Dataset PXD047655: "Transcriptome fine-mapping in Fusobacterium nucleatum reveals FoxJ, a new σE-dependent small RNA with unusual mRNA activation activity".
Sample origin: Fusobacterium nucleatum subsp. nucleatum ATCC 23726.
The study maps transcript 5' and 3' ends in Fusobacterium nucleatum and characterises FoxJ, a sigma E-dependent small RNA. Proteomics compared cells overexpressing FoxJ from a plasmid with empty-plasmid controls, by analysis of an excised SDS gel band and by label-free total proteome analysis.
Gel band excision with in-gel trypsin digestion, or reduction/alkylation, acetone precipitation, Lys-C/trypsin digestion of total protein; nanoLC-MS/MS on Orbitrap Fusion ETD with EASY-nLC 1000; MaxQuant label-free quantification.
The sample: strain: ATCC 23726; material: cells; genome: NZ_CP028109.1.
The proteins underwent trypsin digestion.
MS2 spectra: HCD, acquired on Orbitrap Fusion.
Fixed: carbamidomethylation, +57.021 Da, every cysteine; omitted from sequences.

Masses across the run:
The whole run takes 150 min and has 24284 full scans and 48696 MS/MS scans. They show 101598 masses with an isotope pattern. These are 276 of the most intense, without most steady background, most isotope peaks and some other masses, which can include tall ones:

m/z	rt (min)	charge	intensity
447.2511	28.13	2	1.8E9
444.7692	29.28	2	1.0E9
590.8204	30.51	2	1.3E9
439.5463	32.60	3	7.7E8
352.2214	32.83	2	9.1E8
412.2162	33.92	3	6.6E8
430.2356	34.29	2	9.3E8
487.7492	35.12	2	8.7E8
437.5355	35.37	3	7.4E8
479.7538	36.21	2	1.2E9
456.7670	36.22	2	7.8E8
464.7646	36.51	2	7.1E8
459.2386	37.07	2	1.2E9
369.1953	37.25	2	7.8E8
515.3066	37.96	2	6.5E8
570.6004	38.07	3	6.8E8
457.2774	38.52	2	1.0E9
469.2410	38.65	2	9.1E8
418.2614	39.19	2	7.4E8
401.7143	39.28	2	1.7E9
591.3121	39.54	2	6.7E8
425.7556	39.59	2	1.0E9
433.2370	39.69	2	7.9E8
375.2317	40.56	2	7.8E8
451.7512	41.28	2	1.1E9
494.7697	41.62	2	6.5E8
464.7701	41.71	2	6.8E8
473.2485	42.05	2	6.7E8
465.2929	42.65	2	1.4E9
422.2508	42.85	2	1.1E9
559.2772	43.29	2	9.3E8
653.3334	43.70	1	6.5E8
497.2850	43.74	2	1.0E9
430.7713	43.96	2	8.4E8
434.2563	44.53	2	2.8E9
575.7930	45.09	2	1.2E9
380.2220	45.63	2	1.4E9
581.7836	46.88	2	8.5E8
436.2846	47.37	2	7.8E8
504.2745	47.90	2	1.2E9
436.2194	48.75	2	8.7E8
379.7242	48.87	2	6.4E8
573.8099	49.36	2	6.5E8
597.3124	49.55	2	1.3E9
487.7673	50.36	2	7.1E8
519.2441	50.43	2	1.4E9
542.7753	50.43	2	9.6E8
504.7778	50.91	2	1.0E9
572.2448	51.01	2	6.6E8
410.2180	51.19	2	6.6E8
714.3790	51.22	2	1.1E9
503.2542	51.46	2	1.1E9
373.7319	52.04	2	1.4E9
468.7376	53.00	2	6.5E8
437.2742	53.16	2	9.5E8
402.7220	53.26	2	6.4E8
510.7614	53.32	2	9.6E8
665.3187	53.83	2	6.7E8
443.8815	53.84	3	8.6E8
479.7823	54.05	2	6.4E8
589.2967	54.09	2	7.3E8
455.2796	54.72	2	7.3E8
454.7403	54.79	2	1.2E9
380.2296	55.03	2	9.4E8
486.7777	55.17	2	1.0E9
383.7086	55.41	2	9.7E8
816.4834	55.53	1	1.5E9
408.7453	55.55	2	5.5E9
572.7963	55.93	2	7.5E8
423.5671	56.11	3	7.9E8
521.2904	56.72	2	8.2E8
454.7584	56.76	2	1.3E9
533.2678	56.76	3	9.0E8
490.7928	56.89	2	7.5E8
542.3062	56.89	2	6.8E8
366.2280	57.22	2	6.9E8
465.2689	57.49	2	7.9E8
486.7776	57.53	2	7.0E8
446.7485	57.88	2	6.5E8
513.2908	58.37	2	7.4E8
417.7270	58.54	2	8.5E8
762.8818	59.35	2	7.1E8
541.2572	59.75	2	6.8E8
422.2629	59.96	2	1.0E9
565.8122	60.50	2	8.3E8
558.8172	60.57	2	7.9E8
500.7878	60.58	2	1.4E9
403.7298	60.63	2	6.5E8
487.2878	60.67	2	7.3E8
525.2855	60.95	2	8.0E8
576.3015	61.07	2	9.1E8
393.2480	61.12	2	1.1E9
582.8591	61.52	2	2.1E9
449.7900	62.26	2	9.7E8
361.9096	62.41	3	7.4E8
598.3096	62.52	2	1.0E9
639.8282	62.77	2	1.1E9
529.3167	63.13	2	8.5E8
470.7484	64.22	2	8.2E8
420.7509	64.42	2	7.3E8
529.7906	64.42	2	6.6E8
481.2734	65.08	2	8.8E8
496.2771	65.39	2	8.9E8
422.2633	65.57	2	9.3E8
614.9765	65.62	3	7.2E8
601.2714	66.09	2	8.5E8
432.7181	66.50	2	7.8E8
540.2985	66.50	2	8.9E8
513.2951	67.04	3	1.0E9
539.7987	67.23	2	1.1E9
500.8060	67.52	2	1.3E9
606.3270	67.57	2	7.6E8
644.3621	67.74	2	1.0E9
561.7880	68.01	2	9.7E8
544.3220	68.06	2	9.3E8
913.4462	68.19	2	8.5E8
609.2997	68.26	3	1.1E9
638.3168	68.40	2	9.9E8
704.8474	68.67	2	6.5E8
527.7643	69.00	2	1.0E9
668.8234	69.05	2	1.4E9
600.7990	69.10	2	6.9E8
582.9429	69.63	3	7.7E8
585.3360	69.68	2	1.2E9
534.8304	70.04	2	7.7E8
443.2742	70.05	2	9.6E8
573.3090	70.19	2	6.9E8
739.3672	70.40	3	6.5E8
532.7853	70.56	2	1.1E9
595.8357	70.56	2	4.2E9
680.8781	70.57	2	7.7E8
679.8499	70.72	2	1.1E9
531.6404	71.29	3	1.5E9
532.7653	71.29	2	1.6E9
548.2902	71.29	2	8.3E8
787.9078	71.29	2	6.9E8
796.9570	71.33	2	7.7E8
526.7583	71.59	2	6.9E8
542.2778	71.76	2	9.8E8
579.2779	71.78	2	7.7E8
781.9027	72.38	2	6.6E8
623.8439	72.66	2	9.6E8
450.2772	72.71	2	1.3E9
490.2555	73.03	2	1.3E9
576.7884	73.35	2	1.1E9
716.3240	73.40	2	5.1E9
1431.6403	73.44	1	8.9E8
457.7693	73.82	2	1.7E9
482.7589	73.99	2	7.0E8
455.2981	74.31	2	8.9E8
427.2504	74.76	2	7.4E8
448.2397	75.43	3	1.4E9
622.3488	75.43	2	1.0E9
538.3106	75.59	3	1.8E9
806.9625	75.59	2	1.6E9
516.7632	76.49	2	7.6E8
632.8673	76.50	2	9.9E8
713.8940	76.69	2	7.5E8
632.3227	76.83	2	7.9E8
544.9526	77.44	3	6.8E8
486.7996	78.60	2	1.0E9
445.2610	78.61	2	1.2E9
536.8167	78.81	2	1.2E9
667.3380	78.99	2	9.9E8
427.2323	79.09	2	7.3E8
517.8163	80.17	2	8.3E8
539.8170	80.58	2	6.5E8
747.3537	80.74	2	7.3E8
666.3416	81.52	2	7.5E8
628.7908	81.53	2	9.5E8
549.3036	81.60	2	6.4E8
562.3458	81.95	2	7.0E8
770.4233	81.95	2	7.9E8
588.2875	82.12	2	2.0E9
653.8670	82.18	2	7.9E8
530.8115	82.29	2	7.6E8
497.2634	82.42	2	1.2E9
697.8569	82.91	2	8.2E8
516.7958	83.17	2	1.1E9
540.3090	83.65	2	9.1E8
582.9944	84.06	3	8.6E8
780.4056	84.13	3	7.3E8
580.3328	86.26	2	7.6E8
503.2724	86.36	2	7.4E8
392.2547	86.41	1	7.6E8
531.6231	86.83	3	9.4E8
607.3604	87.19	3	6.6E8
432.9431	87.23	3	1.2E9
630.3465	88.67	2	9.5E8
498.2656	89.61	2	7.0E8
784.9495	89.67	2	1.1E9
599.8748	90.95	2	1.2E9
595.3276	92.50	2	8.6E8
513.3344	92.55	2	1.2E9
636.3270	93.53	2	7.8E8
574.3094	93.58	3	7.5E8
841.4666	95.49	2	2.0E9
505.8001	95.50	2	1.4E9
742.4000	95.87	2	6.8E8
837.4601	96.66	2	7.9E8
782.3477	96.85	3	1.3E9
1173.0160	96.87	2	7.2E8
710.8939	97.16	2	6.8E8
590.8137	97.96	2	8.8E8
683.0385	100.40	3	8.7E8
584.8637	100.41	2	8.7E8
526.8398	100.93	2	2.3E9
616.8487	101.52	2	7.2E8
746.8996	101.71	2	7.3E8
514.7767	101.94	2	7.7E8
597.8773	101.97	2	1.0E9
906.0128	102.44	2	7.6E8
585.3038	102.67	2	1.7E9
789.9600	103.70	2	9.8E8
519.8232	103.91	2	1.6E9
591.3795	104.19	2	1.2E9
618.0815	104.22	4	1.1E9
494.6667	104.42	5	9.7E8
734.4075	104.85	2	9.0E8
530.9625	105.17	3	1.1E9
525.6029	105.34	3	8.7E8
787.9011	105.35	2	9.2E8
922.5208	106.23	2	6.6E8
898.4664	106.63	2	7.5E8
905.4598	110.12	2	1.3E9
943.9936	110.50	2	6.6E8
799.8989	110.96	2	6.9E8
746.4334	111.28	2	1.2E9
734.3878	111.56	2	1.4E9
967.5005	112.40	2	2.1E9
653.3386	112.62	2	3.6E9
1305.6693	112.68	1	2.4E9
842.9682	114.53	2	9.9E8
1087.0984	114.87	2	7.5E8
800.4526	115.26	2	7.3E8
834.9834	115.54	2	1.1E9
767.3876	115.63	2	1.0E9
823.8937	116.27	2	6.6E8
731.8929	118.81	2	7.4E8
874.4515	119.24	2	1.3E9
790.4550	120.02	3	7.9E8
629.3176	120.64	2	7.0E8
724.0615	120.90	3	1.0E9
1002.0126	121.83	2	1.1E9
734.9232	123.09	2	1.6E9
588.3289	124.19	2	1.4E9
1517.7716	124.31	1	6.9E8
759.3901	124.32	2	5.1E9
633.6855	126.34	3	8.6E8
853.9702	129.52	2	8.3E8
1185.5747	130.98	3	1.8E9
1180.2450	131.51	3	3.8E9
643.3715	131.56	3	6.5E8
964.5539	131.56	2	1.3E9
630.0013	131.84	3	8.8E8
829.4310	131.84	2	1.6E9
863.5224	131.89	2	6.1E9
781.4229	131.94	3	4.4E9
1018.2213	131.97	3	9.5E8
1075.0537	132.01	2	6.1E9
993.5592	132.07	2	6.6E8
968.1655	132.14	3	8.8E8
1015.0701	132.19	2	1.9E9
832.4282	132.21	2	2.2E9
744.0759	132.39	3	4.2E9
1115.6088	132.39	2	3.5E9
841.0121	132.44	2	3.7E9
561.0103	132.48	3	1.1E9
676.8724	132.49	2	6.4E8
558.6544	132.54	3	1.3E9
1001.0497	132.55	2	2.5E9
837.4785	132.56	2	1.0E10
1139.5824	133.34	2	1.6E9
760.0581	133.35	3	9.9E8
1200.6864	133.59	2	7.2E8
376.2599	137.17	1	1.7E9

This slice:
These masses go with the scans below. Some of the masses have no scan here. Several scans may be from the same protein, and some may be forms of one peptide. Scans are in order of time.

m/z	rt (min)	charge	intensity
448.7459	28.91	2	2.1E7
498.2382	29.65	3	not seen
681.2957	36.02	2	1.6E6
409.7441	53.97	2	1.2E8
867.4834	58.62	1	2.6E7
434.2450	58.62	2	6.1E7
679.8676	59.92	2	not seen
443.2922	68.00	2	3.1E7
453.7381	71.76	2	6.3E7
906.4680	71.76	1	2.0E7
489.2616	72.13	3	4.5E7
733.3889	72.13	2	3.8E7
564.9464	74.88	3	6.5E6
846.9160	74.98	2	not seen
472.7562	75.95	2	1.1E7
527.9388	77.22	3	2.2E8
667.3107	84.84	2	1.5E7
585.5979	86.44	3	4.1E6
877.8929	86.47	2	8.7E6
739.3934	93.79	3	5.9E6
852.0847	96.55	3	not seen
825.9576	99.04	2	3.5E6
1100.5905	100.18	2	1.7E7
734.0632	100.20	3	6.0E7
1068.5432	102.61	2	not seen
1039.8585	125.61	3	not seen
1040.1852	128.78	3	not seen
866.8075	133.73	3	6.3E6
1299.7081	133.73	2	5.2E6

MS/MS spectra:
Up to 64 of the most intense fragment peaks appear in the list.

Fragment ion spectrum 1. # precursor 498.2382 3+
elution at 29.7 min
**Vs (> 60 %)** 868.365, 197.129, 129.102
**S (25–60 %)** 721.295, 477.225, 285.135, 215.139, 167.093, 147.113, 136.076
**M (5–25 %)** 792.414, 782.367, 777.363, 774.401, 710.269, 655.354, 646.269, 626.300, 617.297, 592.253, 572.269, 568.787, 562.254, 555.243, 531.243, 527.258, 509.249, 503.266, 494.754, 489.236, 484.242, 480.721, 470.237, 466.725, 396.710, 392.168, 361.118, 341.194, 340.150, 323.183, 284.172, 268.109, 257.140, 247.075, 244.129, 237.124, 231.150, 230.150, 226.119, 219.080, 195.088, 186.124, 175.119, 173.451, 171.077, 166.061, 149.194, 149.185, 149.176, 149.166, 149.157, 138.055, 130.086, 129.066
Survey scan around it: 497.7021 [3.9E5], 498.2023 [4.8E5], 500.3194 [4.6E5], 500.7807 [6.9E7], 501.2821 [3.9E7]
Candidates, best first: {"KDDNVVDEENQGK as its M+3 isotope": "60%"}
Source protein: Chloride transporter, ClC family (HMPREF0397_2004, D5RFL9), if the peptide is right
Ion assignments: 129.10 [y1-H2O], 147.11 [y1], 130.09 [y1-NH3], 572.27 [b5], 186.12 [y2-H2O], 226.12 [b2-H2O], 244.13 [b2], 509.25 [y9^2], 171.08 [b3-H2O^2], 555.24 [b5-NH3]

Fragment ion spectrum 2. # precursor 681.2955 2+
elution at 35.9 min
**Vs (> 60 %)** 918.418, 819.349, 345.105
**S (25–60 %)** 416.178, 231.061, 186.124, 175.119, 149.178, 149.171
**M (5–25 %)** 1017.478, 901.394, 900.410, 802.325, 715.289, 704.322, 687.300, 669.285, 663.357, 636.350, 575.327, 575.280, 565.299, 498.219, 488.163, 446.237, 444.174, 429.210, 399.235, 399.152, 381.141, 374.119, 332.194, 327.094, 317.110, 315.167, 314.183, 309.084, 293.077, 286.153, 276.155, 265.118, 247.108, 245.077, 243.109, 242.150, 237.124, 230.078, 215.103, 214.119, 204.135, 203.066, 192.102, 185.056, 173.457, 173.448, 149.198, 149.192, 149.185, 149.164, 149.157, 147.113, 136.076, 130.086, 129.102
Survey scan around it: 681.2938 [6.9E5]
Candidates, best first: {"DDNVVDEENQGK": "99%"}
Source protein: Chloride transporter, ClC family (HMPREF0397_2004, D5RFL9)
Ion assignments: 918.42 [y8], 345.11 [b3], 819.35 [y7], 231.06 [b2], 416.18 [a4], 186.12 [y2-H2O], 704.32 [y6], 444.17 [b4], 575.28 [y5], 446.24 [y4], 315.17 [y3-NH3], 129.10 [y1-H2O], 204.14 [y2], 327.09 [b3-H2O], 332.19 [y3], 317.11 [a3], 203.07 [a2], 147.11 [y1], 230.08 [int. DN], 429.21 [y4-NH3], 901.39 [y8-NH3], 802.33 [y7-NH3], 245.08 [int. DE], 130.09 [y1-NH3], 1017.48 [y9], 243.11 [int. NQ], 488.16 [int. DEEN], 374.12 [int. DEE], 214.12 [int. NV], 687.30 [y6-NH3], 314.18 [y3-H2O], 900.41 [y8-H2O], 215.10 [int. VD]

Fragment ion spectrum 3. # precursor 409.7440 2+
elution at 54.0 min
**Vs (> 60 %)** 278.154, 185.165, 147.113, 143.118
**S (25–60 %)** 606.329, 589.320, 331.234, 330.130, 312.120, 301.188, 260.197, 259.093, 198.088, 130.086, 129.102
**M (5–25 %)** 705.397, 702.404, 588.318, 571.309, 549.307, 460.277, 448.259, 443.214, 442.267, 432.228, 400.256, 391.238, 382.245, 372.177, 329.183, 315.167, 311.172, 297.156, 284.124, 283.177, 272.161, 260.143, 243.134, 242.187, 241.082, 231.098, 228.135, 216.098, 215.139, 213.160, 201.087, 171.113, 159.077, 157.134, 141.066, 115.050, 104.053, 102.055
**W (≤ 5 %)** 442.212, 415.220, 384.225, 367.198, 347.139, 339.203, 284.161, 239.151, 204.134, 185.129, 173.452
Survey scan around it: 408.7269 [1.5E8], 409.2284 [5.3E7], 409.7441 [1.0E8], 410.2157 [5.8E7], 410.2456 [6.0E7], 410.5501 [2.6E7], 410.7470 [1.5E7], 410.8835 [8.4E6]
Candidates, best first: {"LVGTGIMK": "99%"}
Source protein: MORN repeat protein (HMPREF0397_1393, D5RDV8)
Ion assignments: 185.17 [a2], 147.11 [y1], 278.15 [y2], 129.10 [y1-H2O], 130.09 [y1-NH3], 606.33 [y6], 198.09 [int. GTG-H2O], 329.18 [int. GTGI], 448.26 [y4], 104.05 [imm(M)], 213.16 [b2], 260.14 [y2-H2O], 705.40 [y7], 216.10 [int. GTG], 242.19 [a3], 272.16 [int. TGI], 315.17 [int. VGTG], 549.31 [y5], 391.24 [y3], 588.32 [y6-H2O]

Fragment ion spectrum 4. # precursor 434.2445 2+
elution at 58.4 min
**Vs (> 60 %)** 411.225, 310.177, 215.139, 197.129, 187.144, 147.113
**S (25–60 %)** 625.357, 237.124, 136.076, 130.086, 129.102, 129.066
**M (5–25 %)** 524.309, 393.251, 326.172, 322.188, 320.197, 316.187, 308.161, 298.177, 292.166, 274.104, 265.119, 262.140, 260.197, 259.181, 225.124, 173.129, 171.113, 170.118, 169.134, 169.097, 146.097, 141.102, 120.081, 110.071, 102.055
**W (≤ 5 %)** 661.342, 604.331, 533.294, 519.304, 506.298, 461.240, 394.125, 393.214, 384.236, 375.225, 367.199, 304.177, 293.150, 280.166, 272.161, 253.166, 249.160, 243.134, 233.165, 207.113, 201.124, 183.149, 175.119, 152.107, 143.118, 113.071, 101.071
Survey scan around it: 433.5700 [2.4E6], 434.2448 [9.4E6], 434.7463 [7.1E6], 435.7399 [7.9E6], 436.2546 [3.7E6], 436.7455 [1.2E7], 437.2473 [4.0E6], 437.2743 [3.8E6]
Candidates, best first: {"EITITYK": "99%"}
Source protein: MORN repeat protein (HMPREF0397_1393, D5RDV8)
Ion assignments: 215.14 [a2], 147.11 [y1], 411.23 [y3], 310.18 [y2], 237.12 [int. TY-CO], 129.10 [y1-H2O], 136.08 [imm(Y)], 130.09 [y1-NH3], 625.36 [y5], 316.19 [a3], 326.17 [b3-H2O], 524.31 [y4], 265.12 [int. TY], 102.06 [a1], 225.12 [b2-H2O], 292.17 [y2-H2O], 393.21 [y3-H2O], 243.13 [b2], 506.30 [y4-H2O], 304.18 [y5-H2O^2], 293.15 [y2-NH3]

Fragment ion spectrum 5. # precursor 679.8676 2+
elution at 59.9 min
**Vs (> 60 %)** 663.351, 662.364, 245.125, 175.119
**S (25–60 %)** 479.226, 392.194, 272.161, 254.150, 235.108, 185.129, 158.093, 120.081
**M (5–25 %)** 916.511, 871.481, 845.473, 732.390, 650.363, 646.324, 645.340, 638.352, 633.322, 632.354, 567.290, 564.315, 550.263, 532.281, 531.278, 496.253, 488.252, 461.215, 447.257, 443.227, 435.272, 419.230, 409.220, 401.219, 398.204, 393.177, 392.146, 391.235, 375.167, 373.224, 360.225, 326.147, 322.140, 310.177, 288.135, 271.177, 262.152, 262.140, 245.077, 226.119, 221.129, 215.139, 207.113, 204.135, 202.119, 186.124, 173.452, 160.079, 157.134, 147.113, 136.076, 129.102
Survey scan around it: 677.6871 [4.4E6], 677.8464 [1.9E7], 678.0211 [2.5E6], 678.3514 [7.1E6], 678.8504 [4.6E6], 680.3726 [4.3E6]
Candidates, best first: {"AGTNVALVGESGVGK": "90%"}
Source protein: ABC transporter, ATP-binding protein (HMPREF0397_0955, D5RCM0)
Ion assignments: 633.32 [y7], 916.51 [y10], 129.10 [y1-H2O], 447.26 [y5], 732.39 [y8], 147.11 [y1], 204.14 [y2], 496.25 [b6-H2O], 845.47 [y9], 443.23 [b5], 186.12 [y2-H2O], 202.12 [a3], 360.23 [y4], 326.15 [b4-H2O]

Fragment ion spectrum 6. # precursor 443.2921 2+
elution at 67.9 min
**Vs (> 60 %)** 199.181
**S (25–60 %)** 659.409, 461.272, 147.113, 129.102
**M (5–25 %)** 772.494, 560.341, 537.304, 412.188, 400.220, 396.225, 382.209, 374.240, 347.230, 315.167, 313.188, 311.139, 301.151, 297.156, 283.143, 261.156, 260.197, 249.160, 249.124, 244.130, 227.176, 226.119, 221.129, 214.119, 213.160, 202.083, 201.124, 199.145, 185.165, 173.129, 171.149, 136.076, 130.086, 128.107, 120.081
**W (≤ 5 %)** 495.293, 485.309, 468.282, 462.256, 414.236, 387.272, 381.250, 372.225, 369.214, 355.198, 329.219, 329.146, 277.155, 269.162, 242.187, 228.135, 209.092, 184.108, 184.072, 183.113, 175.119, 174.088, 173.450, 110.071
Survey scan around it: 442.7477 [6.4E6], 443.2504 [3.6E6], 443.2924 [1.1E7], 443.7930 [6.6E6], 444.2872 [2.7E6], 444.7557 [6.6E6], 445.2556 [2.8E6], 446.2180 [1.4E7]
Candidates, best first: {"LIVVNSLK": "99%"}
Source protein: MORN repeat protein (HMPREF0397_1393, D5RDV8)
Ion assignments: 199.18 [a2], 659.41 [y6], 129.10 [y1-H2O], 147.11 [y1], 461.27 [y4], 347.23 [y3], 560.34 [y5], 227.18 [b2], 173.13 [int. SL-CO], 283.14 [int. VNS-H2O], 199.15 [int. VV], 171.15 [int. VV-CO], 260.20 [y2], 400.22 [int. VVNS], 313.19 [int. VVN], 202.08 [int. NS], 130.09 [y1-NH3], 301.15 [int. VNS], 214.12 [int. VN], 185.17 [int. IV-CO], 315.17 [int. NSL], 213.16 [int. IV], 297.16 [int. NSL-H2O], 201.12 [int. SL], 772.49 [y7], 184.07 [int. NS-H2O], 414.24 [int. VNSL], 183.11 [int. SL-H2O], 174.09 [int. NS-CO], 329.22 [y3-H2O], 242.19 [y2-H2O]

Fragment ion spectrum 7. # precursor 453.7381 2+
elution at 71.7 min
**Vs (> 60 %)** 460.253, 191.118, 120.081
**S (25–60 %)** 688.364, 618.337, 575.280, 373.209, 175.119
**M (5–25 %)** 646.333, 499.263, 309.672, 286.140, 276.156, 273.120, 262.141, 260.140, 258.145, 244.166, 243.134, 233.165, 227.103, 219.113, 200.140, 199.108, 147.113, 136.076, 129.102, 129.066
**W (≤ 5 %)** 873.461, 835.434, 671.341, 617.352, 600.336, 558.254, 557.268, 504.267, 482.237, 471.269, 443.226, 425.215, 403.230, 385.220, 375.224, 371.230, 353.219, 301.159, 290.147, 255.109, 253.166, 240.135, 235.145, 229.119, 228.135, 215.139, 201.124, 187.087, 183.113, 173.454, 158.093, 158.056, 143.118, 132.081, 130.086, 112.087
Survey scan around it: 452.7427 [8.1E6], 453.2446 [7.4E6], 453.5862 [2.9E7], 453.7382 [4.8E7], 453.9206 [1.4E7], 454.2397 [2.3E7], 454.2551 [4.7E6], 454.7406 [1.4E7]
Candidates, best first: {"AFLDGIDR": "99%"}
Source protein: MORN repeat protein (HMPREF0397_1393, D5RDV8)
Ion assignments: 120.08 [imm(F)], 191.12 [a2], 460.25 [y4], 575.28 [y5], 688.36 [y6], 175.12 [y1], 219.11 [b2], 273.12 [y2-NH3], 286.14 [int. LDG], 229.12 [int. LD], 290.15 [y2], 558.25 [y5-NH3], 201.12 [int. LD-CO], 158.09 [y1-NH3], 385.22 [y3-H2O], 443.23 [y4-NH3], 557.27 [y5-H2O], 112.09 [imm(R-NH3)], 671.34 [y6-NH3], 835.43 [y7], 403.23 [y3]
Another precursor seems to contribute: LRDNFINIPEK [z=3] - 147.11 [y1], 276.16 [y2], 373.21 [y3], 499.26 [b4], 600.34 [y5], 646.33 [b5], 873.46 [b7]

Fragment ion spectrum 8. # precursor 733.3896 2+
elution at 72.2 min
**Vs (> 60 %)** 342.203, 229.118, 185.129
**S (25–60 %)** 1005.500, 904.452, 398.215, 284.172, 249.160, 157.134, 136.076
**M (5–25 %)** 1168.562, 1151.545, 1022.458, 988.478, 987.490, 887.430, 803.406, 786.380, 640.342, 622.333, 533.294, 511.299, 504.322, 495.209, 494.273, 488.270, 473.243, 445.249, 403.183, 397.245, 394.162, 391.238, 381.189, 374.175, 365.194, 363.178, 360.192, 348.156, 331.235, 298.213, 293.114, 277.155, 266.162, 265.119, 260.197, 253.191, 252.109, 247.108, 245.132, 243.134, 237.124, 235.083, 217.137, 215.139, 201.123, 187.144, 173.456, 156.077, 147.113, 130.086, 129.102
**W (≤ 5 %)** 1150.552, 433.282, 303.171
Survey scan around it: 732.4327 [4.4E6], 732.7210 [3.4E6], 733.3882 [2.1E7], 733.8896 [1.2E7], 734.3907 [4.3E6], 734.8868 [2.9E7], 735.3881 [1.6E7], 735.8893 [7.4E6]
Candidates, best first: {"LALYTTYEINHK": "99%"}
Source protein: MORN repeat protein (HMPREF0397_1393, D5RDV8)
Ion assignments: 185.13 [b2], 136.08 [imm(Y)], 157.13 [a2], 1005.50 [y8], 249.16 [int. LY-CO], 398.22 [y3], 284.17 [y2], 904.45 [y7], 298.21 [b3], 147.11 [y1], 803.41 [y6], 129.10 [y1-H2O], 1168.56 [y9], 511.30 [y4], 381.19 [y3-NH3], 252.11 [int. NH], 266.16 [y2-H2O], 640.34 [y5], 277.16 [int. LY], 265.12 [int. YT], 293.11 [int. YE], 130.09 [y1-NH3], 988.48 [y8-NH3], 987.49 [y8-H2O], 237.12 [int. YT-CO], 495.21 [int. TTYE], 786.38 [y6-NH3], 494.27 [y4-NH3], 887.43 [y7-NH3], 1151.55 [y9-NH3], 247.11 [int. YT-H2O], 215.14 [int. EI-CO], 243.13 [int. EI], 365.19 [int. INH], 394.16 [int. TYE], 622.33 [y5-H2O], 1150.55 [y9-H2O]

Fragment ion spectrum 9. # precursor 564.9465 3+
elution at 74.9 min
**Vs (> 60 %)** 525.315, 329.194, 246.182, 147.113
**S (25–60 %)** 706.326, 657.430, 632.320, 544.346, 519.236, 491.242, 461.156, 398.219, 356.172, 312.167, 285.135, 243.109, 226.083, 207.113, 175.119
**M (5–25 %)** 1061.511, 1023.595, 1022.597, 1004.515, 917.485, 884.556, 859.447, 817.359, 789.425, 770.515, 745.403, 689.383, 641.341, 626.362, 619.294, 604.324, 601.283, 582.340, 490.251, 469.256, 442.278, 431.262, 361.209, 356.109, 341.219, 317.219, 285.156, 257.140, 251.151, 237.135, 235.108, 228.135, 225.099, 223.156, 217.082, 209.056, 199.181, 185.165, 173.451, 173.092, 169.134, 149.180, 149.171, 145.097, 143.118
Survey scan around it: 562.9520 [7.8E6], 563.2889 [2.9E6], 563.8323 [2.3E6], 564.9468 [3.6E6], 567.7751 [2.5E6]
Candidates, best first: {"YAFHILNQSEEDVK": "99%"}
Source protein: Recombination protein RecR (recR, Q8RG96)
Ion assignments: 246.18 [y2], 147.11 [y1], 519.24 [b4], 207.11 [a2], 706.33 [y6], 356.17 [int. AFH], 632.32 [b5], 491.24 [a4], 398.22 [int. FHI], 745.40 [b6], 604.32 [a5], 619.29 [y5], 490.25 [y4], 469.26 [int. AFHI], 235.11 [b2], 361.21 [y3], 1061.51 [y9], 817.36 [y7-NH3], 859.45 [b7], 341.22 [int. ILN], 601.28 [y5-H2O]

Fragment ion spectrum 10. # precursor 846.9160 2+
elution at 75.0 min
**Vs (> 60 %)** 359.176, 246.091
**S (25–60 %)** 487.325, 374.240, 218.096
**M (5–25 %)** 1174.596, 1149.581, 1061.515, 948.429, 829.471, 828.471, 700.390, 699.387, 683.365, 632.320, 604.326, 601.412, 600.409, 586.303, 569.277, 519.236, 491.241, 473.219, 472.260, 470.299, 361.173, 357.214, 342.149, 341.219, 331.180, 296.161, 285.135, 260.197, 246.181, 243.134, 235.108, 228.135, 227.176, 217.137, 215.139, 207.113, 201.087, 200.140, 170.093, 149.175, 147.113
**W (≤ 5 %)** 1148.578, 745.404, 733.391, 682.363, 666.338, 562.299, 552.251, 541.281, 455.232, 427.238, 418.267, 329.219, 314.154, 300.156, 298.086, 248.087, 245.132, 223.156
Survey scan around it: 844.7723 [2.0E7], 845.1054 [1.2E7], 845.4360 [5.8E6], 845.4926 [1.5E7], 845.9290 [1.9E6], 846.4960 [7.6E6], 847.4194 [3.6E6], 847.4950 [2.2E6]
The same neutral mass as scan 9, at another charge and at about the same time. The peaks in common include scan 9's b2, b4, b5, b6, y1, y2 and y9.
Candidates, best first: {"YAFHILNQSEEDVK": "90%"}
Source protein: Recombination protein RecR (recR, Q8RG96)
Ion assignments: 147.11 [y1], 1061.52 [y9], 519.24 [b4], 246.18 [y2], 491.24 [a4], 632.32 [b5], 235.11 [b2], 1174.60 [y10], 948.43 [y8], 207.11 [a2], 604.33 [a5], 745.40 [b6]

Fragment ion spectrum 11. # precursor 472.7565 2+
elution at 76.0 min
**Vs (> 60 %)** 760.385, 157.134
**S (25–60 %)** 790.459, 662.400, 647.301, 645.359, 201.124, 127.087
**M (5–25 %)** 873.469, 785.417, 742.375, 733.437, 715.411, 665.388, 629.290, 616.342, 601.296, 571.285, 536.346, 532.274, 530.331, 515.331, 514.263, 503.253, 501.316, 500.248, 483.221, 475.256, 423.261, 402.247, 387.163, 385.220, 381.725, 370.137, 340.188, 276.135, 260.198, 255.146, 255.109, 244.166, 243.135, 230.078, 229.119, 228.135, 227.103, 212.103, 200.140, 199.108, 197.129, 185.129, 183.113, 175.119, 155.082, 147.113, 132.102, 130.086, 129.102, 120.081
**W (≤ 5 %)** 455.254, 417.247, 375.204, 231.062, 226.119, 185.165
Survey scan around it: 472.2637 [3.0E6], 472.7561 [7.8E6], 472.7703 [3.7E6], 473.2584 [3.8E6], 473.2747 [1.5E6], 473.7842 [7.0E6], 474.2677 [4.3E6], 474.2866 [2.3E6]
Candidates, best first: {"ALDDRIEI": "99%"}
Source protein: Recombination protein RecR (recR, Q8RG96)
Ion assignments: 157.13 [a2], 760.39 [y6], 645.36 [y5], 530.33 [y4], 185.13 [b2], 387.16 [int. DDR], 243.14 [y2-H2O], 571.29 [b5], 385.22 [int. DRI], 132.10 [y1], 873.47 [y7], 514.26 [int. DRIE], 742.38 [y6-H2O], 500.25 [int. LDDR]
Another precursor seems to contribute: GPGAFINIR [z=2] - 155.08 [b2], 175.12 [y1], 212.10 [b3], 402.25 [y3], 515.33 [y4], 662.40 [y5], 733.44 [y6], 790.46 [y7]

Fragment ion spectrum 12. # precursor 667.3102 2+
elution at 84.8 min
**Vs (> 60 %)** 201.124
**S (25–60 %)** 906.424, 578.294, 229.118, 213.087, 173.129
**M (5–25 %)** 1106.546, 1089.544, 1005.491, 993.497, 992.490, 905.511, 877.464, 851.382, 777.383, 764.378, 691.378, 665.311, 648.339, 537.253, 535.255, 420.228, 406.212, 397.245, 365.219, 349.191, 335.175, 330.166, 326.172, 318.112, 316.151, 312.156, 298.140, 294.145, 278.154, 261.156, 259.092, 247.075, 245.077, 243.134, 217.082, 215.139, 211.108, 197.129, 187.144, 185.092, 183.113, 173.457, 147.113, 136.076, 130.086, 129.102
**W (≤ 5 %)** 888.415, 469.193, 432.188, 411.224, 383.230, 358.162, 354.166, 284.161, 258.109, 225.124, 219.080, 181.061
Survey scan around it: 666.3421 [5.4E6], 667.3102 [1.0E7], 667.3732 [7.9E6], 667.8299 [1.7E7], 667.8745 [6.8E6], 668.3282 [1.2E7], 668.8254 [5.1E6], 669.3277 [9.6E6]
Candidates, best first: {"DEPDIVQMAGMK": "90%"}
Source protein: MORN repeat protein (HMPREF0397_1393, D5RDV8)
Ion assignments: 147.11 [y1], 129.10 [y1-H2O], 764.38 [y7], 278.15 [y2], 217.08 [a2], 993.50 [y9 M+1], 992.49 [y9], 537.25 [y5], 665.31 [y6], 877.46 [y8], 130.09 [y1-NH3], 406.21 [y4], 245.08 [b2], 335.18 [y3], 1089.54 [y10]
Another precursor seems to contribute: VESITLLPGYNK [z=2] - 229.12 [b2], 261.16 [y2], 316.15 [b3], 578.29 [y5], 691.38 [y6], 905.51 [y8]

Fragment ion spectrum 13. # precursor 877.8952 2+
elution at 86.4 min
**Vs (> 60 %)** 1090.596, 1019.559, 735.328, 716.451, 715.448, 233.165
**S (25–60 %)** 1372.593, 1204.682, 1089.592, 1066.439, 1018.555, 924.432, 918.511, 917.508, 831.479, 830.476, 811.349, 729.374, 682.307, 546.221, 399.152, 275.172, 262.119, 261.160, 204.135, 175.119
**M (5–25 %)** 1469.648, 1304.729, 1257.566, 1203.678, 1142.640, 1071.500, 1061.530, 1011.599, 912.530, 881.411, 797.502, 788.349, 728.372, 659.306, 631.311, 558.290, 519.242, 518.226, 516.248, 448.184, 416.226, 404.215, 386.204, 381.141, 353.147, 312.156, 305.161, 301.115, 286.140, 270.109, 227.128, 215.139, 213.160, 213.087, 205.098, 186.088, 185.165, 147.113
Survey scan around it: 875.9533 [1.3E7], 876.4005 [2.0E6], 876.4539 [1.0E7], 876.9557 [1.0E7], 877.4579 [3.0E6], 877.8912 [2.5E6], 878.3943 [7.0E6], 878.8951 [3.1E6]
Candidates, best first: {"DGLPDGEFIEYDEAGK": "99%"}
Source protein: MORN repeat protein (HMPREF0397_1393, D5RDV8)
Ion assignments: 735.33 [y13^2], 811.35 [y7], 204.14 [y2], 1372.59 [y12], 924.43 [y8], 682.31 [y6], 399.15 [int. PDGE], 275.17 [y3], 546.22 [int. PDGEF], 519.24 [y5], 147.11 [y1], 1071.50 [y9], 404.22 [y4], 659.31 [int. PDGEFI], 270.11 [int. PDG], 1257.57 [y11], 386.20 [y4-H2O], 1469.65 [y13], 286.14 [b3]

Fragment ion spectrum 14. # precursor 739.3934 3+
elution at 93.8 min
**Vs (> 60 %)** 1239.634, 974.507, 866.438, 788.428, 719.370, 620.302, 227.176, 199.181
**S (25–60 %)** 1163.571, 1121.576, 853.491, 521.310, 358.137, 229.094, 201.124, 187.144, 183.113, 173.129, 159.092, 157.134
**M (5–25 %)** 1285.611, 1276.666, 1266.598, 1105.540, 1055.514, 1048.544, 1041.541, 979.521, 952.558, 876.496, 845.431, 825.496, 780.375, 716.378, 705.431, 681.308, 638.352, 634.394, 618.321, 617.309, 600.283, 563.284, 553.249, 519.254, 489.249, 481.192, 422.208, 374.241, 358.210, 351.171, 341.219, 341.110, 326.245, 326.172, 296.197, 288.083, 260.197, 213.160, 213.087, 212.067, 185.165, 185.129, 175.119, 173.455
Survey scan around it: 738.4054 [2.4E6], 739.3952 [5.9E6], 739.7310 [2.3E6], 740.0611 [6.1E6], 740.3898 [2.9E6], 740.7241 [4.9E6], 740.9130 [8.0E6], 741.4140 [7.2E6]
Candidates, best first: {"LIVVNSLKDEPDIVQMAGM(ox)K": "90%"}
Source protein: MORN repeat protein (HMPREF0397_1393, D5RDV8)
Ion assignments: 199.18 [a2], 227.18 [b2], 1041.54 [y10-CH4SO], 326.25 [b3], 716.38 [y7-CH4SO], 553.25 [y5], 351.17 [y3], 1105.54 [y10], 780.38 [y7], 1285.61 [y12-CH4SO], 358.21 [y4-CH4SO], 422.21 [y4], 681.31 [y6], 617.31 [y6-CH4SO], 489.25 [y5-CH4SO]
Another precursor seems to contribute: AIGDRVQIVGDDLFVTNTER [z=3] - 175.12 [y1], 185.13 [b2], 519.25 [y4], 620.30 [y5], 719.37 [y6], 853.49 [b8], 866.44 [y7], 952.56 [b9], 979.52 [y8], 1239.63 [b12], 1266.60 [y11]

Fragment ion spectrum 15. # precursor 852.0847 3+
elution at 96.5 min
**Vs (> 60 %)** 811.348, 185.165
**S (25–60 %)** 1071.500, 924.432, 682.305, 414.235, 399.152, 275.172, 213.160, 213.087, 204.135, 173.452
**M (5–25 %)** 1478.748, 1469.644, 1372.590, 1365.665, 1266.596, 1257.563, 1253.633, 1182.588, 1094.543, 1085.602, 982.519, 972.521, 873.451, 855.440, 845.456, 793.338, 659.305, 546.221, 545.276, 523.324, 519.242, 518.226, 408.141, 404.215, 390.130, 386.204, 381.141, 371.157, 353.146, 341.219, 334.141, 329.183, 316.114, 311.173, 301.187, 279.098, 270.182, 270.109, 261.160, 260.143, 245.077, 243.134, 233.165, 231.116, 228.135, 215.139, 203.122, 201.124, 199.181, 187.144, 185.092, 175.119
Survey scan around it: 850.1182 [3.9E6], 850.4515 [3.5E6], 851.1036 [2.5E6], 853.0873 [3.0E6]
Compared with scan 13, this peptide measures about 799.46 Da heavier. Shared peaks include that scan's y5, y6, y7, y8, y9, y11, y12 and y13. Moved by the same mass: that scan's b3 to 1085.60 (b11 here).
Candidates, best first: {"LVGTGIMKDGLPDGEFIEYDEAGK": "99%"}
Source protein: MORN repeat protein (HMPREF0397_1393, D5RDV8)
Ion assignments: 185.17 [a2], 811.35 [y7], 682.31 [y6], 924.43 [y8], 1071.50 [y9], 275.17 [y3], 399.15 [int. PDGE], 414.24 [int. KDGL], 213.09 [int. PD], 213.16 [b2], 204.14 [y2], 519.24 [y5], 404.22 [y4], 1469.64 [y13], 1257.56 [y11], 233.17 [int. FI-CO], 270.11 [int. PDG], 1085.60 [b11], 793.34 [y7-H2O], 260.14 [int. MK], 972.52 [b10], 386.20 [y4-H2O], 408.14 [int. EYD], 546.22 [int. PDGEF], 329.18 [int. GTGI], 215.14 [int. IE-CO], 185.09 [int. PD-CO], 1372.59 [y12], 659.31 [int. PDGEFI], 245.08 [int. DE], 261.16 [int. FI], 316.11 [int. DEA], 243.13 [int. IE], 334.14 [int. GEF], 270.18 [b3], 523.32 [b6-H2O], 279.10 [int. YD], 390.13 [int. EYD-H2O]

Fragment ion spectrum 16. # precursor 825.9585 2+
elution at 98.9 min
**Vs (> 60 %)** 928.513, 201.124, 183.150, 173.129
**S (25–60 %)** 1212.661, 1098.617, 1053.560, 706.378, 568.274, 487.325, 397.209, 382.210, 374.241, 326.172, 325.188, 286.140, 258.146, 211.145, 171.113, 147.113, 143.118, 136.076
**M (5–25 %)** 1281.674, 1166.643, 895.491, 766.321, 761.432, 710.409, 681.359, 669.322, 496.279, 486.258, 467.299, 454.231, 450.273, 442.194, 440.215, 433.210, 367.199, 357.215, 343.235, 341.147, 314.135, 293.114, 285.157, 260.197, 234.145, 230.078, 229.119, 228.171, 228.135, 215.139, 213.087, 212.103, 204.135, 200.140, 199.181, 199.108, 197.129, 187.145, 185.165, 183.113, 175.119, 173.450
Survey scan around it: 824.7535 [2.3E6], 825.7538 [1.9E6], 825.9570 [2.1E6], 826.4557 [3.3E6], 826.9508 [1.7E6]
Candidates, best first: {"LDPLNGITPNELNIK": "99%"}
Source protein: Recombination protein RecR (recR, Q8RG96)
Ion assignments: 928.51 [y8], 201.12 [a2], 1212.66 [y11], 325.19 [int. PLN], 147.11 [y1], 1098.62 [y10], 382.21 [int. PLNG], 326.17 [b3], 374.24 [y3], 487.33 [y4], 706.38 [b7-NH3], 568.27 [int. PNELN], 341.15 [int. PNE], 229.12 [b2], 454.23 [int. PNEL], 260.20 [y2], 681.36 [int. PNELNI], 285.16 [int. LNG], 357.22 [y3-NH3], 442.19 [int. TPNE], 440.22 [int. DPLN]

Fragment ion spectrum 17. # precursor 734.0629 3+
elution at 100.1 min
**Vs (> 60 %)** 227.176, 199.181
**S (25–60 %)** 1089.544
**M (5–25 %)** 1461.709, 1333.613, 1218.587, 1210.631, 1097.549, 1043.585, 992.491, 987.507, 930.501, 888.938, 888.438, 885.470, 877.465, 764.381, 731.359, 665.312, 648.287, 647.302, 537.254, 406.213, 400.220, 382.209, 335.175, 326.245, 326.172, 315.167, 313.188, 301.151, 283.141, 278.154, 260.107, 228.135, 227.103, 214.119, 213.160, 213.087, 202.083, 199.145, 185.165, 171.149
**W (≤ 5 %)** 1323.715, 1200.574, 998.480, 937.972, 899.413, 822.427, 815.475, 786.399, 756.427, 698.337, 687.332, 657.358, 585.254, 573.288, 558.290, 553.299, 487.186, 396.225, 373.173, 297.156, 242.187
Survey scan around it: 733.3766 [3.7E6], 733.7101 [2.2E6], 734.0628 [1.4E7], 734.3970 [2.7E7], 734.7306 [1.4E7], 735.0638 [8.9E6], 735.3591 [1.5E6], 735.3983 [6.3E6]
Relative to scan 14, this peptide measures about 15.99 Da lighter. Shared peaks include that scan's b2 and b3. Moved by the same mass: that scan's y3 to 335.18, y4 to 406.21, y5 to 537.25, y6 to 665.31, y7 to 764.38.
Candidates, best first: {"LIVVNSLKDEPDIVQMAGMK": "99%"}
Source protein: MORN repeat protein (HMPREF0397_1393, D5RDV8)
Ion assignments: 199.18 [a2], 227.18 [b2], 1089.54 [y10], 1333.61 [y12], 764.38 [y7], 665.31 [y6], 537.25 [y5], 406.21 [y4], 335.18 [y3], 326.25 [b3], 171.15 [int. VV-CO], 648.29 [y6-NH3], 877.47 [y8], 1461.71 [y13], 1218.59 [y11], 213.09 [int. PD], 199.15 [int. VV], 731.36 [y13^2], 301.15 [int. VNS], 326.17 [int. PDI], 260.11 [int. QM], 992.49 [y9], 202.08 [int. NS], 283.14 [int. VNS-H2O], 400.22 [int. VVNS], 987.51 [y18^2], 888.94 [y16^2 M+1], 315.17 [int. NSL], 278.15 [y2], 227.10 [int. EP], 228.14 [int. VQ], 214.12 [int. VN], 313.19 [int. VVN], 185.17 [int. IV-CO], 213.16 [int. IV], 888.44 [y16^2], 937.97 [y17^2], 297.16 [int. NSL-H2O], 242.19 [int. LK], 1200.57 [y11-H2O], 553.30 [int. PDIVQ], 1323.72 [b12], 373.17 [int. KDE]

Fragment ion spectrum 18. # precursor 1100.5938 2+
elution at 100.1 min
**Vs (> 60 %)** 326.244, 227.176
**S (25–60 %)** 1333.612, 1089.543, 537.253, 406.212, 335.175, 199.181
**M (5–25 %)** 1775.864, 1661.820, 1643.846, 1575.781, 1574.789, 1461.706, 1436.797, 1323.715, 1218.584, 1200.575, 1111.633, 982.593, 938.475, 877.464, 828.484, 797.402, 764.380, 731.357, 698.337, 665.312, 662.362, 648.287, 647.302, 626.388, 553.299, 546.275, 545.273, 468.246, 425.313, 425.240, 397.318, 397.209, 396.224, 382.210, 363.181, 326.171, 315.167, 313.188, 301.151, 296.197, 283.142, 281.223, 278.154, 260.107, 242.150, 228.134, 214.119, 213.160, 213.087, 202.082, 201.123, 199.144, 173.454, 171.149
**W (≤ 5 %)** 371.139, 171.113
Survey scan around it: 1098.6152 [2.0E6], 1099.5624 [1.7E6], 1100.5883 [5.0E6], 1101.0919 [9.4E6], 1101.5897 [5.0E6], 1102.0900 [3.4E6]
Same neutral mass as scan 17, in a different charge state and at about the same time. Recurring here: that scan's y6, y7, y8, y10, y11, y12, y13 and y13^2.
Candidates, best first: {"LIVVNSLKDEPDIVQMAGMK": "99%"}
Source protein: MORN repeat protein (HMPREF0397_1393, D5RDV8)
Ion assignments: 227.18 [b2], 326.24 [b3], 199.18 [a2], 1089.54 [y10], 406.21 [y4], 335.18 [y3], 537.25 [y5], 1333.61 [y12], 665.31 [y6], 764.38 [y7], 1461.71 [y13], 877.46 [y8], 648.29 [y6-NH3], 326.17 [int. PDI], 1218.58 [y11], 545.27 [y10^2], 313.19 [int. VVN], 425.31 [b4], 1323.72 [b12], 982.59 [b9], 278.15 [y2], 1111.63 [b10], 283.14 [int. VNS-H2O], 301.15 [int. VNS], 1575.78 [y14 M+1], 213.09 [int. PD], 228.13 [int. VQ], 213.16 [int. IV], 425.24 [int. PDIV], 1775.86 [y16], 260.11 [int. QM], 553.30 [int. PDIVQ], 199.14 [int. VV], 1661.82 [y15], 171.15 [int. VV-CO], 315.17 [int. NSL], 626.39 [b6], 1574.79 [y14], 214.12 [int. VN], 397.32 [a4], 202.08 [int. NS], 662.36 [b12^2], 201.12 [int. SL], 1200.58 [y11-H2O], 1436.80 [b13], 731.36 [y13^2]

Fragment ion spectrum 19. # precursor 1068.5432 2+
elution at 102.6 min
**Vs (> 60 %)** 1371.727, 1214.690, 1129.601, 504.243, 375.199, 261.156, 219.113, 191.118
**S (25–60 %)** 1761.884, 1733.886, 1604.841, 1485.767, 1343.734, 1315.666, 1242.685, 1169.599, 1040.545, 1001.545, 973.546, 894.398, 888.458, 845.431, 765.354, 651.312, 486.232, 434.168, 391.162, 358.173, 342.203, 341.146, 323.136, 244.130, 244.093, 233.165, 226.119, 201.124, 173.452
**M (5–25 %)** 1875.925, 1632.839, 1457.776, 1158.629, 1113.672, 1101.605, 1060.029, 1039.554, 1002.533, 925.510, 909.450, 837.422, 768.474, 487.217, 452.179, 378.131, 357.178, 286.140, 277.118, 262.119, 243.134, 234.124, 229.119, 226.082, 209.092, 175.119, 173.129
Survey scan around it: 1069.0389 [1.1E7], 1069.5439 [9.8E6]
Candidates, best first: {"AFLDGIDRIQIENFENNK": "99%"}
Source protein: MORN repeat protein (HMPREF0397_1393, D5RDV8)
Ion assignments: 261.16 [y2], 375.20 [y3], 191.12 [a2], 1129.60 [b10], 1371.73 [b12], 219.11 [b2], 1214.69 [a11], 504.24 [b5], 1485.77 [b13], 1604.84 [a14], 888.46 [b8], 1242.69 [b11], 358.17 [y3-NH3], 244.13 [y2-NH3], 1761.88 [b15], 391.16 [int. ENF], 1343.73 [a12], 845.43 [y14^2], 1733.89 [a15], 486.23 [b5-H2O], 1001.55 [b9], 651.31 [y5], 765.35 [y6], 244.09 [int. EN], 201.12 [int. LD-CO], 973.55 [a9], 894.40 [y7], 1101.61 [a10], 277.12 [int. FE], 1060.03 [precursor-NH3^2], 262.12 [int. NF], 243.13 [int. IE], 286.14 [int. LDG], 1875.93 [b16], 229.12 [int. LD], 1632.84 [b14], 357.18 [int. IEN], 487.22 [y4-NH3], 234.12 [int. NF-CO], 226.08 [int. EN-H2O], 1457.78 [a13]

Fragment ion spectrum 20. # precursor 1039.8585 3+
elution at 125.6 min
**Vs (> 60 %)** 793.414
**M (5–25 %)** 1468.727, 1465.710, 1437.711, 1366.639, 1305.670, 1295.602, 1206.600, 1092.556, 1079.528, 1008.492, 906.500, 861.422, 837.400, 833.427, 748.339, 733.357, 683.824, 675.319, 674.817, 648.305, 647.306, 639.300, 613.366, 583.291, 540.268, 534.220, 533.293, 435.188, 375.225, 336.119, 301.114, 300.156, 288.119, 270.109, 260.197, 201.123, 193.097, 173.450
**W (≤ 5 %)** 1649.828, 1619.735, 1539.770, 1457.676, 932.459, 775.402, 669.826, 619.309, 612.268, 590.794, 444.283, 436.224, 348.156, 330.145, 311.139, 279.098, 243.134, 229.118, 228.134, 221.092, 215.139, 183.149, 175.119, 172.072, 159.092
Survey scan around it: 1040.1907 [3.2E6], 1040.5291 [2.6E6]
Candidates, best first: {"FNRDTNIFATDAVIAYVNGEIPYSADLK": "99%"}
Source protein: MORN repeat protein (HMPREF0397_1393, D5RDV8)
Ion assignments: 793.41 [y7], 861.42 [b7], 648.31 [b11^2], 534.22 [int. PYSAD], 906.50 [y8], 1206.60 [y11], 1465.71 [b13], 683.82 [b12^2], 1366.64 [b12], 1008.49 [b8], 533.29 [y5], 1295.60 [b11], 1092.56 [y10], 1079.53 [b9], 647.31 [int. PYSADL], 260.20 [y2], 201.12 [int. DL-CO], 1437.71 [a13], 288.12 [int. ATD], 639.30 [b11-H2O^2], 833.43 [a7], 748.34 [b6], 1305.67 [y12], 435.19 [int. FATD], 301.11 [int. NGE], 375.23 [y3], 540.27 [b9^2], 675.32 [b12-H2O^2 M+1], 300.16 [int. GEI], 1468.73 [y13], 733.36 [b13^2], 270.11 [int. ATD-H2O], 674.82 [b12-H2O^2], 1539.77 [y14], 1649.83 [b15], 215.14 [int. EI-CO], 348.16 [int. PYS], 590.79 [b10^2], 228.13 [int. NI], 243.13 [int. EI], 229.12 [int. DL], 330.15 [int. PYS-H2O], 172.07 [int. NG], 775.40 [y7-H2O]

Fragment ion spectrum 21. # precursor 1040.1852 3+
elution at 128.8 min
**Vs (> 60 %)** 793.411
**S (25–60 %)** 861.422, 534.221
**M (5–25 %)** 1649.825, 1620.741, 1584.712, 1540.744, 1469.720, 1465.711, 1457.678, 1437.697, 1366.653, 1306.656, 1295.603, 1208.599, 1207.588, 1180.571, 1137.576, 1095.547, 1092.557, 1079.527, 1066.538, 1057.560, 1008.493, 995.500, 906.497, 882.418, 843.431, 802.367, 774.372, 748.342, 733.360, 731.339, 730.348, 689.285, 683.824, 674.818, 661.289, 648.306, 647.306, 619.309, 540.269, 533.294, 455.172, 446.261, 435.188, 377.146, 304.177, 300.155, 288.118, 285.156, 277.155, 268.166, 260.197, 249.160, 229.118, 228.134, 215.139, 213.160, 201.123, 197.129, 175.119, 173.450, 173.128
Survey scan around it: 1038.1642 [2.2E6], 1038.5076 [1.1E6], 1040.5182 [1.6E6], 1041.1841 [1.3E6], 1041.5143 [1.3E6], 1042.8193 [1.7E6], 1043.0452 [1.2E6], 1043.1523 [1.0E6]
Relative to scan 20, this peptide measures about 0.98 Da heavier. Recurring here: scan 20's b13, b13^2, b15, y2, y5, y7, y8 and y10. Shifted by that mass: that scan's y11 to 1207.59, y12 to 1306.66, y13 to 1469.72, y14 to 1540.74.
Candidates, best first: {"FNRDTNIFATDAVIAYVN(deam)GEIPYSADLK": "99%"}
Source protein: MORN repeat protein (HMPREF0397_1393, D5RDV8)
Ion assignments: 793.41 [y7], 534.22 [int. PYSAD], 861.42 [b7], 1208.60 [y11 M+1], 1207.59 [y11], 648.31 [b11^2], 446.26 [y4], 1092.56 [y10], 201.12 [int. DL-CO], 533.29 [y5], 260.20 [y2], 1366.65 [b12], 1465.71 [b13], 1295.60 [b11], 683.82 [b12^2], 906.50 [y8], 647.31 [int. PYSADL], 1008.49 [b8], 1079.53 [b9], 1306.66 [y12], 435.19 [int. FATD], 228.13 [int. NI], 748.34 [b6], 213.16 [int. VI], 733.36 [b13^2], 1469.72 [y13], 1649.83 [b15], 288.12 [int. ATD], 540.27 [b9^2], 1180.57 [b10], 229.12 [int. DL], 674.82 [b12-H2O^2], 1540.74 [y14], 300.16 [int. GEI]

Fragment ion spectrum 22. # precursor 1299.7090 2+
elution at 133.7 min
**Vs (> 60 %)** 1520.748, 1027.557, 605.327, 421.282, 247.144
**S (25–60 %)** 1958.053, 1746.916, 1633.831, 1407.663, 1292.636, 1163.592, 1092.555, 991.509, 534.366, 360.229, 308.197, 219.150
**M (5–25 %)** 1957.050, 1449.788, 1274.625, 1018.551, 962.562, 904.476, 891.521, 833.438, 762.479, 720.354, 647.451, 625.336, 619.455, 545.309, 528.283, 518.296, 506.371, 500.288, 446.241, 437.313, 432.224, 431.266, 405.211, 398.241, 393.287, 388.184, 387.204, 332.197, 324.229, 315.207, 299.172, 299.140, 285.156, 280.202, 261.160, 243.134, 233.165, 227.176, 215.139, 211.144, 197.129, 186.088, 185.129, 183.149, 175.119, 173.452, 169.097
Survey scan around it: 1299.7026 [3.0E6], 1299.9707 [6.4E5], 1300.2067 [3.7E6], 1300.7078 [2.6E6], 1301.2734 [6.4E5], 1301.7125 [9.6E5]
Candidates, best first: {"VFLANPPILILDEATSALDSITER": "99%"}
Source protein: ABC transporter, ATP-binding protein (HMPREF0397_0955, D5RCM0)
Ion assignments: 605.33 [y5], 1027.56 [y19^2], 1520.75 [y14], 421.28 [int. PPIL], 247.14 [b2], 1407.66 [y13], 1292.64 [y12], 534.37 [int. PPILI], 1633.83 [y15], 308.20 [int. PPI], 360.23 [b3], 1163.59 [y11], 1092.56 [y10], 1746.92 [y16], 1958.05 [y18 M+1], 219.15 [a2], 991.51 [y9], 175.12 [y1], 324.23 [int. PIL], 1957.05 [y18], 405.21 [y3], 299.17 [int. LAN], 647.45 [int. PPILIL], 528.28 [b5-NH3], 720.35 [y6], 211.14 [int. PI], 904.48 [y8], 500.29 [y4-H2O], 261.16 [int. FL], 183.15 [int. PI-CO], 833.44 [y7], 185.13 [int. LA], 545.31 [b5], 431.27 [b4], 446.24 [int. FLAN], 332.20 [int. FLA], 387.20 [y3-H2O], 227.18 [int. IL], 186.09 [int. AN], 233.17 [int. FL-CO], 518.30 [y4], 437.31 [int. PILI], 1018.55 [y19-H2O^2], 1274.63 [y12-H2O], 388.18 [y3-NH3], 197.13 [int. IT-H2O], 215.14 [int. IT], 625.34 [b6-NH3]

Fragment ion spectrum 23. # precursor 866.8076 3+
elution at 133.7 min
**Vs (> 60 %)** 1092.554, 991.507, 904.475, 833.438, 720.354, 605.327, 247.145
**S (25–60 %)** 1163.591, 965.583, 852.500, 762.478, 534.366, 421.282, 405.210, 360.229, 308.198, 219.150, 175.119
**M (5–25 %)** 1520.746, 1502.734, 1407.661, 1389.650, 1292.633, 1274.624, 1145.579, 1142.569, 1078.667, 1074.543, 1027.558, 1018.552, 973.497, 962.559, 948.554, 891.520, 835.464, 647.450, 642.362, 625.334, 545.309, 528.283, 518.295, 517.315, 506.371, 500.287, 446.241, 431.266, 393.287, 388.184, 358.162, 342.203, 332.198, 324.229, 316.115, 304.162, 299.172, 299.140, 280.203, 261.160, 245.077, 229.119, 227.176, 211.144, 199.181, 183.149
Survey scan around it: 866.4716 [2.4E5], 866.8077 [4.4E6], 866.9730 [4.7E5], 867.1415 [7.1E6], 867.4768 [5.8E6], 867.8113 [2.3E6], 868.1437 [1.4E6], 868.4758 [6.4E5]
Same neutral mass as scan 22, in a different charge state and at about the same time. The peaks in common include scan 22's y8, y9, y10, y11, y12, y13, y14 and y19^2.
Candidates, best first: {"VFLANPPILILDEATSALDSITER": "99%"}
Source protein: ABC transporter, ATP-binding protein (HMPREF0397_0955, D5RCM0)
Ion assignments: 605.33 [y5], 833.44 [y7], 991.51 [y9], 720.35 [y6], 1092.55 [y10], 904.48 [y8], 247.15 [b2], 421.28 [int. PPIL], 534.37 [int. PPILI], 219.15 [a2], 965.58 [b9], 1163.59 [y11], 308.20 [int. PPI], 405.21 [y3], 360.23 [b3], 175.12 [y1], 852.50 [b8], 1407.66 [y13], 545.31 [b5], 245.08 [int. DE], 647.45 [int. PPILIL], 1078.67 [b10], 229.12 [int. LD], 324.23 [int. PIL], 518.30 [y4], 1292.63 [y12], 299.17 [int. LAN], 528.28 [b5-NH3], 1520.75 [y14], 211.14 [int. PI], 358.16 [int. LDE], 500.29 [y4-H2O], 948.55 [b9-NH3], 183.15 [int. PI-CO], 342.20 [int. ILD], 1018.55 [y19-H2O^2], 304.16 [y2], 431.27 [b4], 1027.56 [y19^2], 388.18 [y3-NH3], 227.18 [int. IL], 1502.73 [y14-H2O], 1274.62 [y12-H2O], 261.16 [int. FL], 199.18 [int. IL-CO], 316.12 [int. DEA], 332.20 [int. FLA], 1389.65 [y13-H2O], 446.24 [int. FLAN], 1074.54 [y10-H2O], 642.36 [b6], 517.32 [a5], 625.33 [b6-NH3], 973.50 [y9-H2O], 1145.58 [y11-H2O]

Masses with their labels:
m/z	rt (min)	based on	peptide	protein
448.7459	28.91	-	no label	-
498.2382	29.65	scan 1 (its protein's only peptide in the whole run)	KDDNVVDEENQGK as its M+3 isotope (uncertain)	Chloride transporter, ClC family (D5RFL9), if the peptide is right (rests on one peptide)
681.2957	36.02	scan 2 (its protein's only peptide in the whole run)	DDNVVDEENQGK	Chloride transporter, ClC family (D5RFL9) (rests on one peptide)
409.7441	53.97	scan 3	LVGTGIMK	MORN repeat protein (D5RDV8)
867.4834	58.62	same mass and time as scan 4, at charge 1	EITITYK	MORN repeat protein (D5RDV8)
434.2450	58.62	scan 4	EITITYK	MORN repeat protein (D5RDV8)
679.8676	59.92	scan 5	AGTNVALVGESGVGK	ABC transporter, ATP-binding protein (D5RCM0)
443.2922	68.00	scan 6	LIVVNSLK	MORN repeat protein (D5RDV8)
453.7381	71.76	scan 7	AFLDGIDR	MORN repeat protein (D5RDV8)
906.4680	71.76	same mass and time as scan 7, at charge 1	AFLDGIDR	MORN repeat protein (D5RDV8)
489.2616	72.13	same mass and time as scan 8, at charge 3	LALYTTYEINHK	MORN repeat protein (D5RDV8)
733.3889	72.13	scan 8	LALYTTYEINHK	MORN repeat protein (D5RDV8)
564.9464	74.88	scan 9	YAFHILNQSEEDVK	recR
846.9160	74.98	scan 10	YAFHILNQSEEDVK	recR
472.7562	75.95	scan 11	ALDDRIEI	recR
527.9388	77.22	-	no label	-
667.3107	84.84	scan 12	DEPDIVQMAGMK	MORN repeat protein (D5RDV8)
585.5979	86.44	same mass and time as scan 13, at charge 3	DGLPDGEFIEYDEAGK	MORN repeat protein (D5RDV8)
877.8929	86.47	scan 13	DGLPDGEFIEYDEAGK	MORN repeat protein (D5RDV8)
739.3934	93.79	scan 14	LIVVNSLKDEPDIVQMAGM(ox)K	MORN repeat protein (D5RDV8)
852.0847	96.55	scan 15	LVGTGIMKDGLPDGEFIEYDEAGK	MORN repeat protein (D5RDV8)
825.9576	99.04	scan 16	LDPLNGITPNELNIK	recR
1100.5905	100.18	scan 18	LIVVNSLKDEPDIVQMAGMK	MORN repeat protein (D5RDV8)
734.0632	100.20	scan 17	LIVVNSLKDEPDIVQMAGMK	MORN repeat protein (D5RDV8)
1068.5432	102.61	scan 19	AFLDGIDRIQIENFENNK	MORN repeat protein (D5RDV8)
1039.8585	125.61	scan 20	FNRDTNIFATDAVIAYVNGEIPYSADLK	MORN repeat protein (D5RDV8)
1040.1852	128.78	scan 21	FNRDTNIFATDAVIAYVN(deam)GEIPYSADLK	MORN repeat protein (D5RDV8)
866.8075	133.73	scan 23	VFLANPPILILDEATSALDSITER	ABC transporter, ATP-binding protein (D5RCM0)
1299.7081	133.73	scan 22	VFLANPPILILDEATSALDSITER	ABC transporter, ATP-binding protein (D5RCM0)

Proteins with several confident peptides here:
- Scans 3, 4, 6, 7, 8, 12, 13, 14, 15, 17, 18, 19, 20 and 21: 11 peptides of MORN repeat protein (HMPREF0397_1393, D5RDV8). These scans cover residues 50-56, 73-92, 123-180 and 244-267 of its 281 residues.
- Scans 5, 22 and 23: 2 peptides of ABC transporter, ATP-binding protein (HMPREF0397_0955, D5RCM0). These scans cover residues 355-369 and 480-503 of its 564 residues.
- Scans 9, 10, 11 and 16: 3 peptides of Recombination protein RecR (recR, Q8RG96). These scans cover residues 27-40, 110-124 and 190-197 of its 197 residues.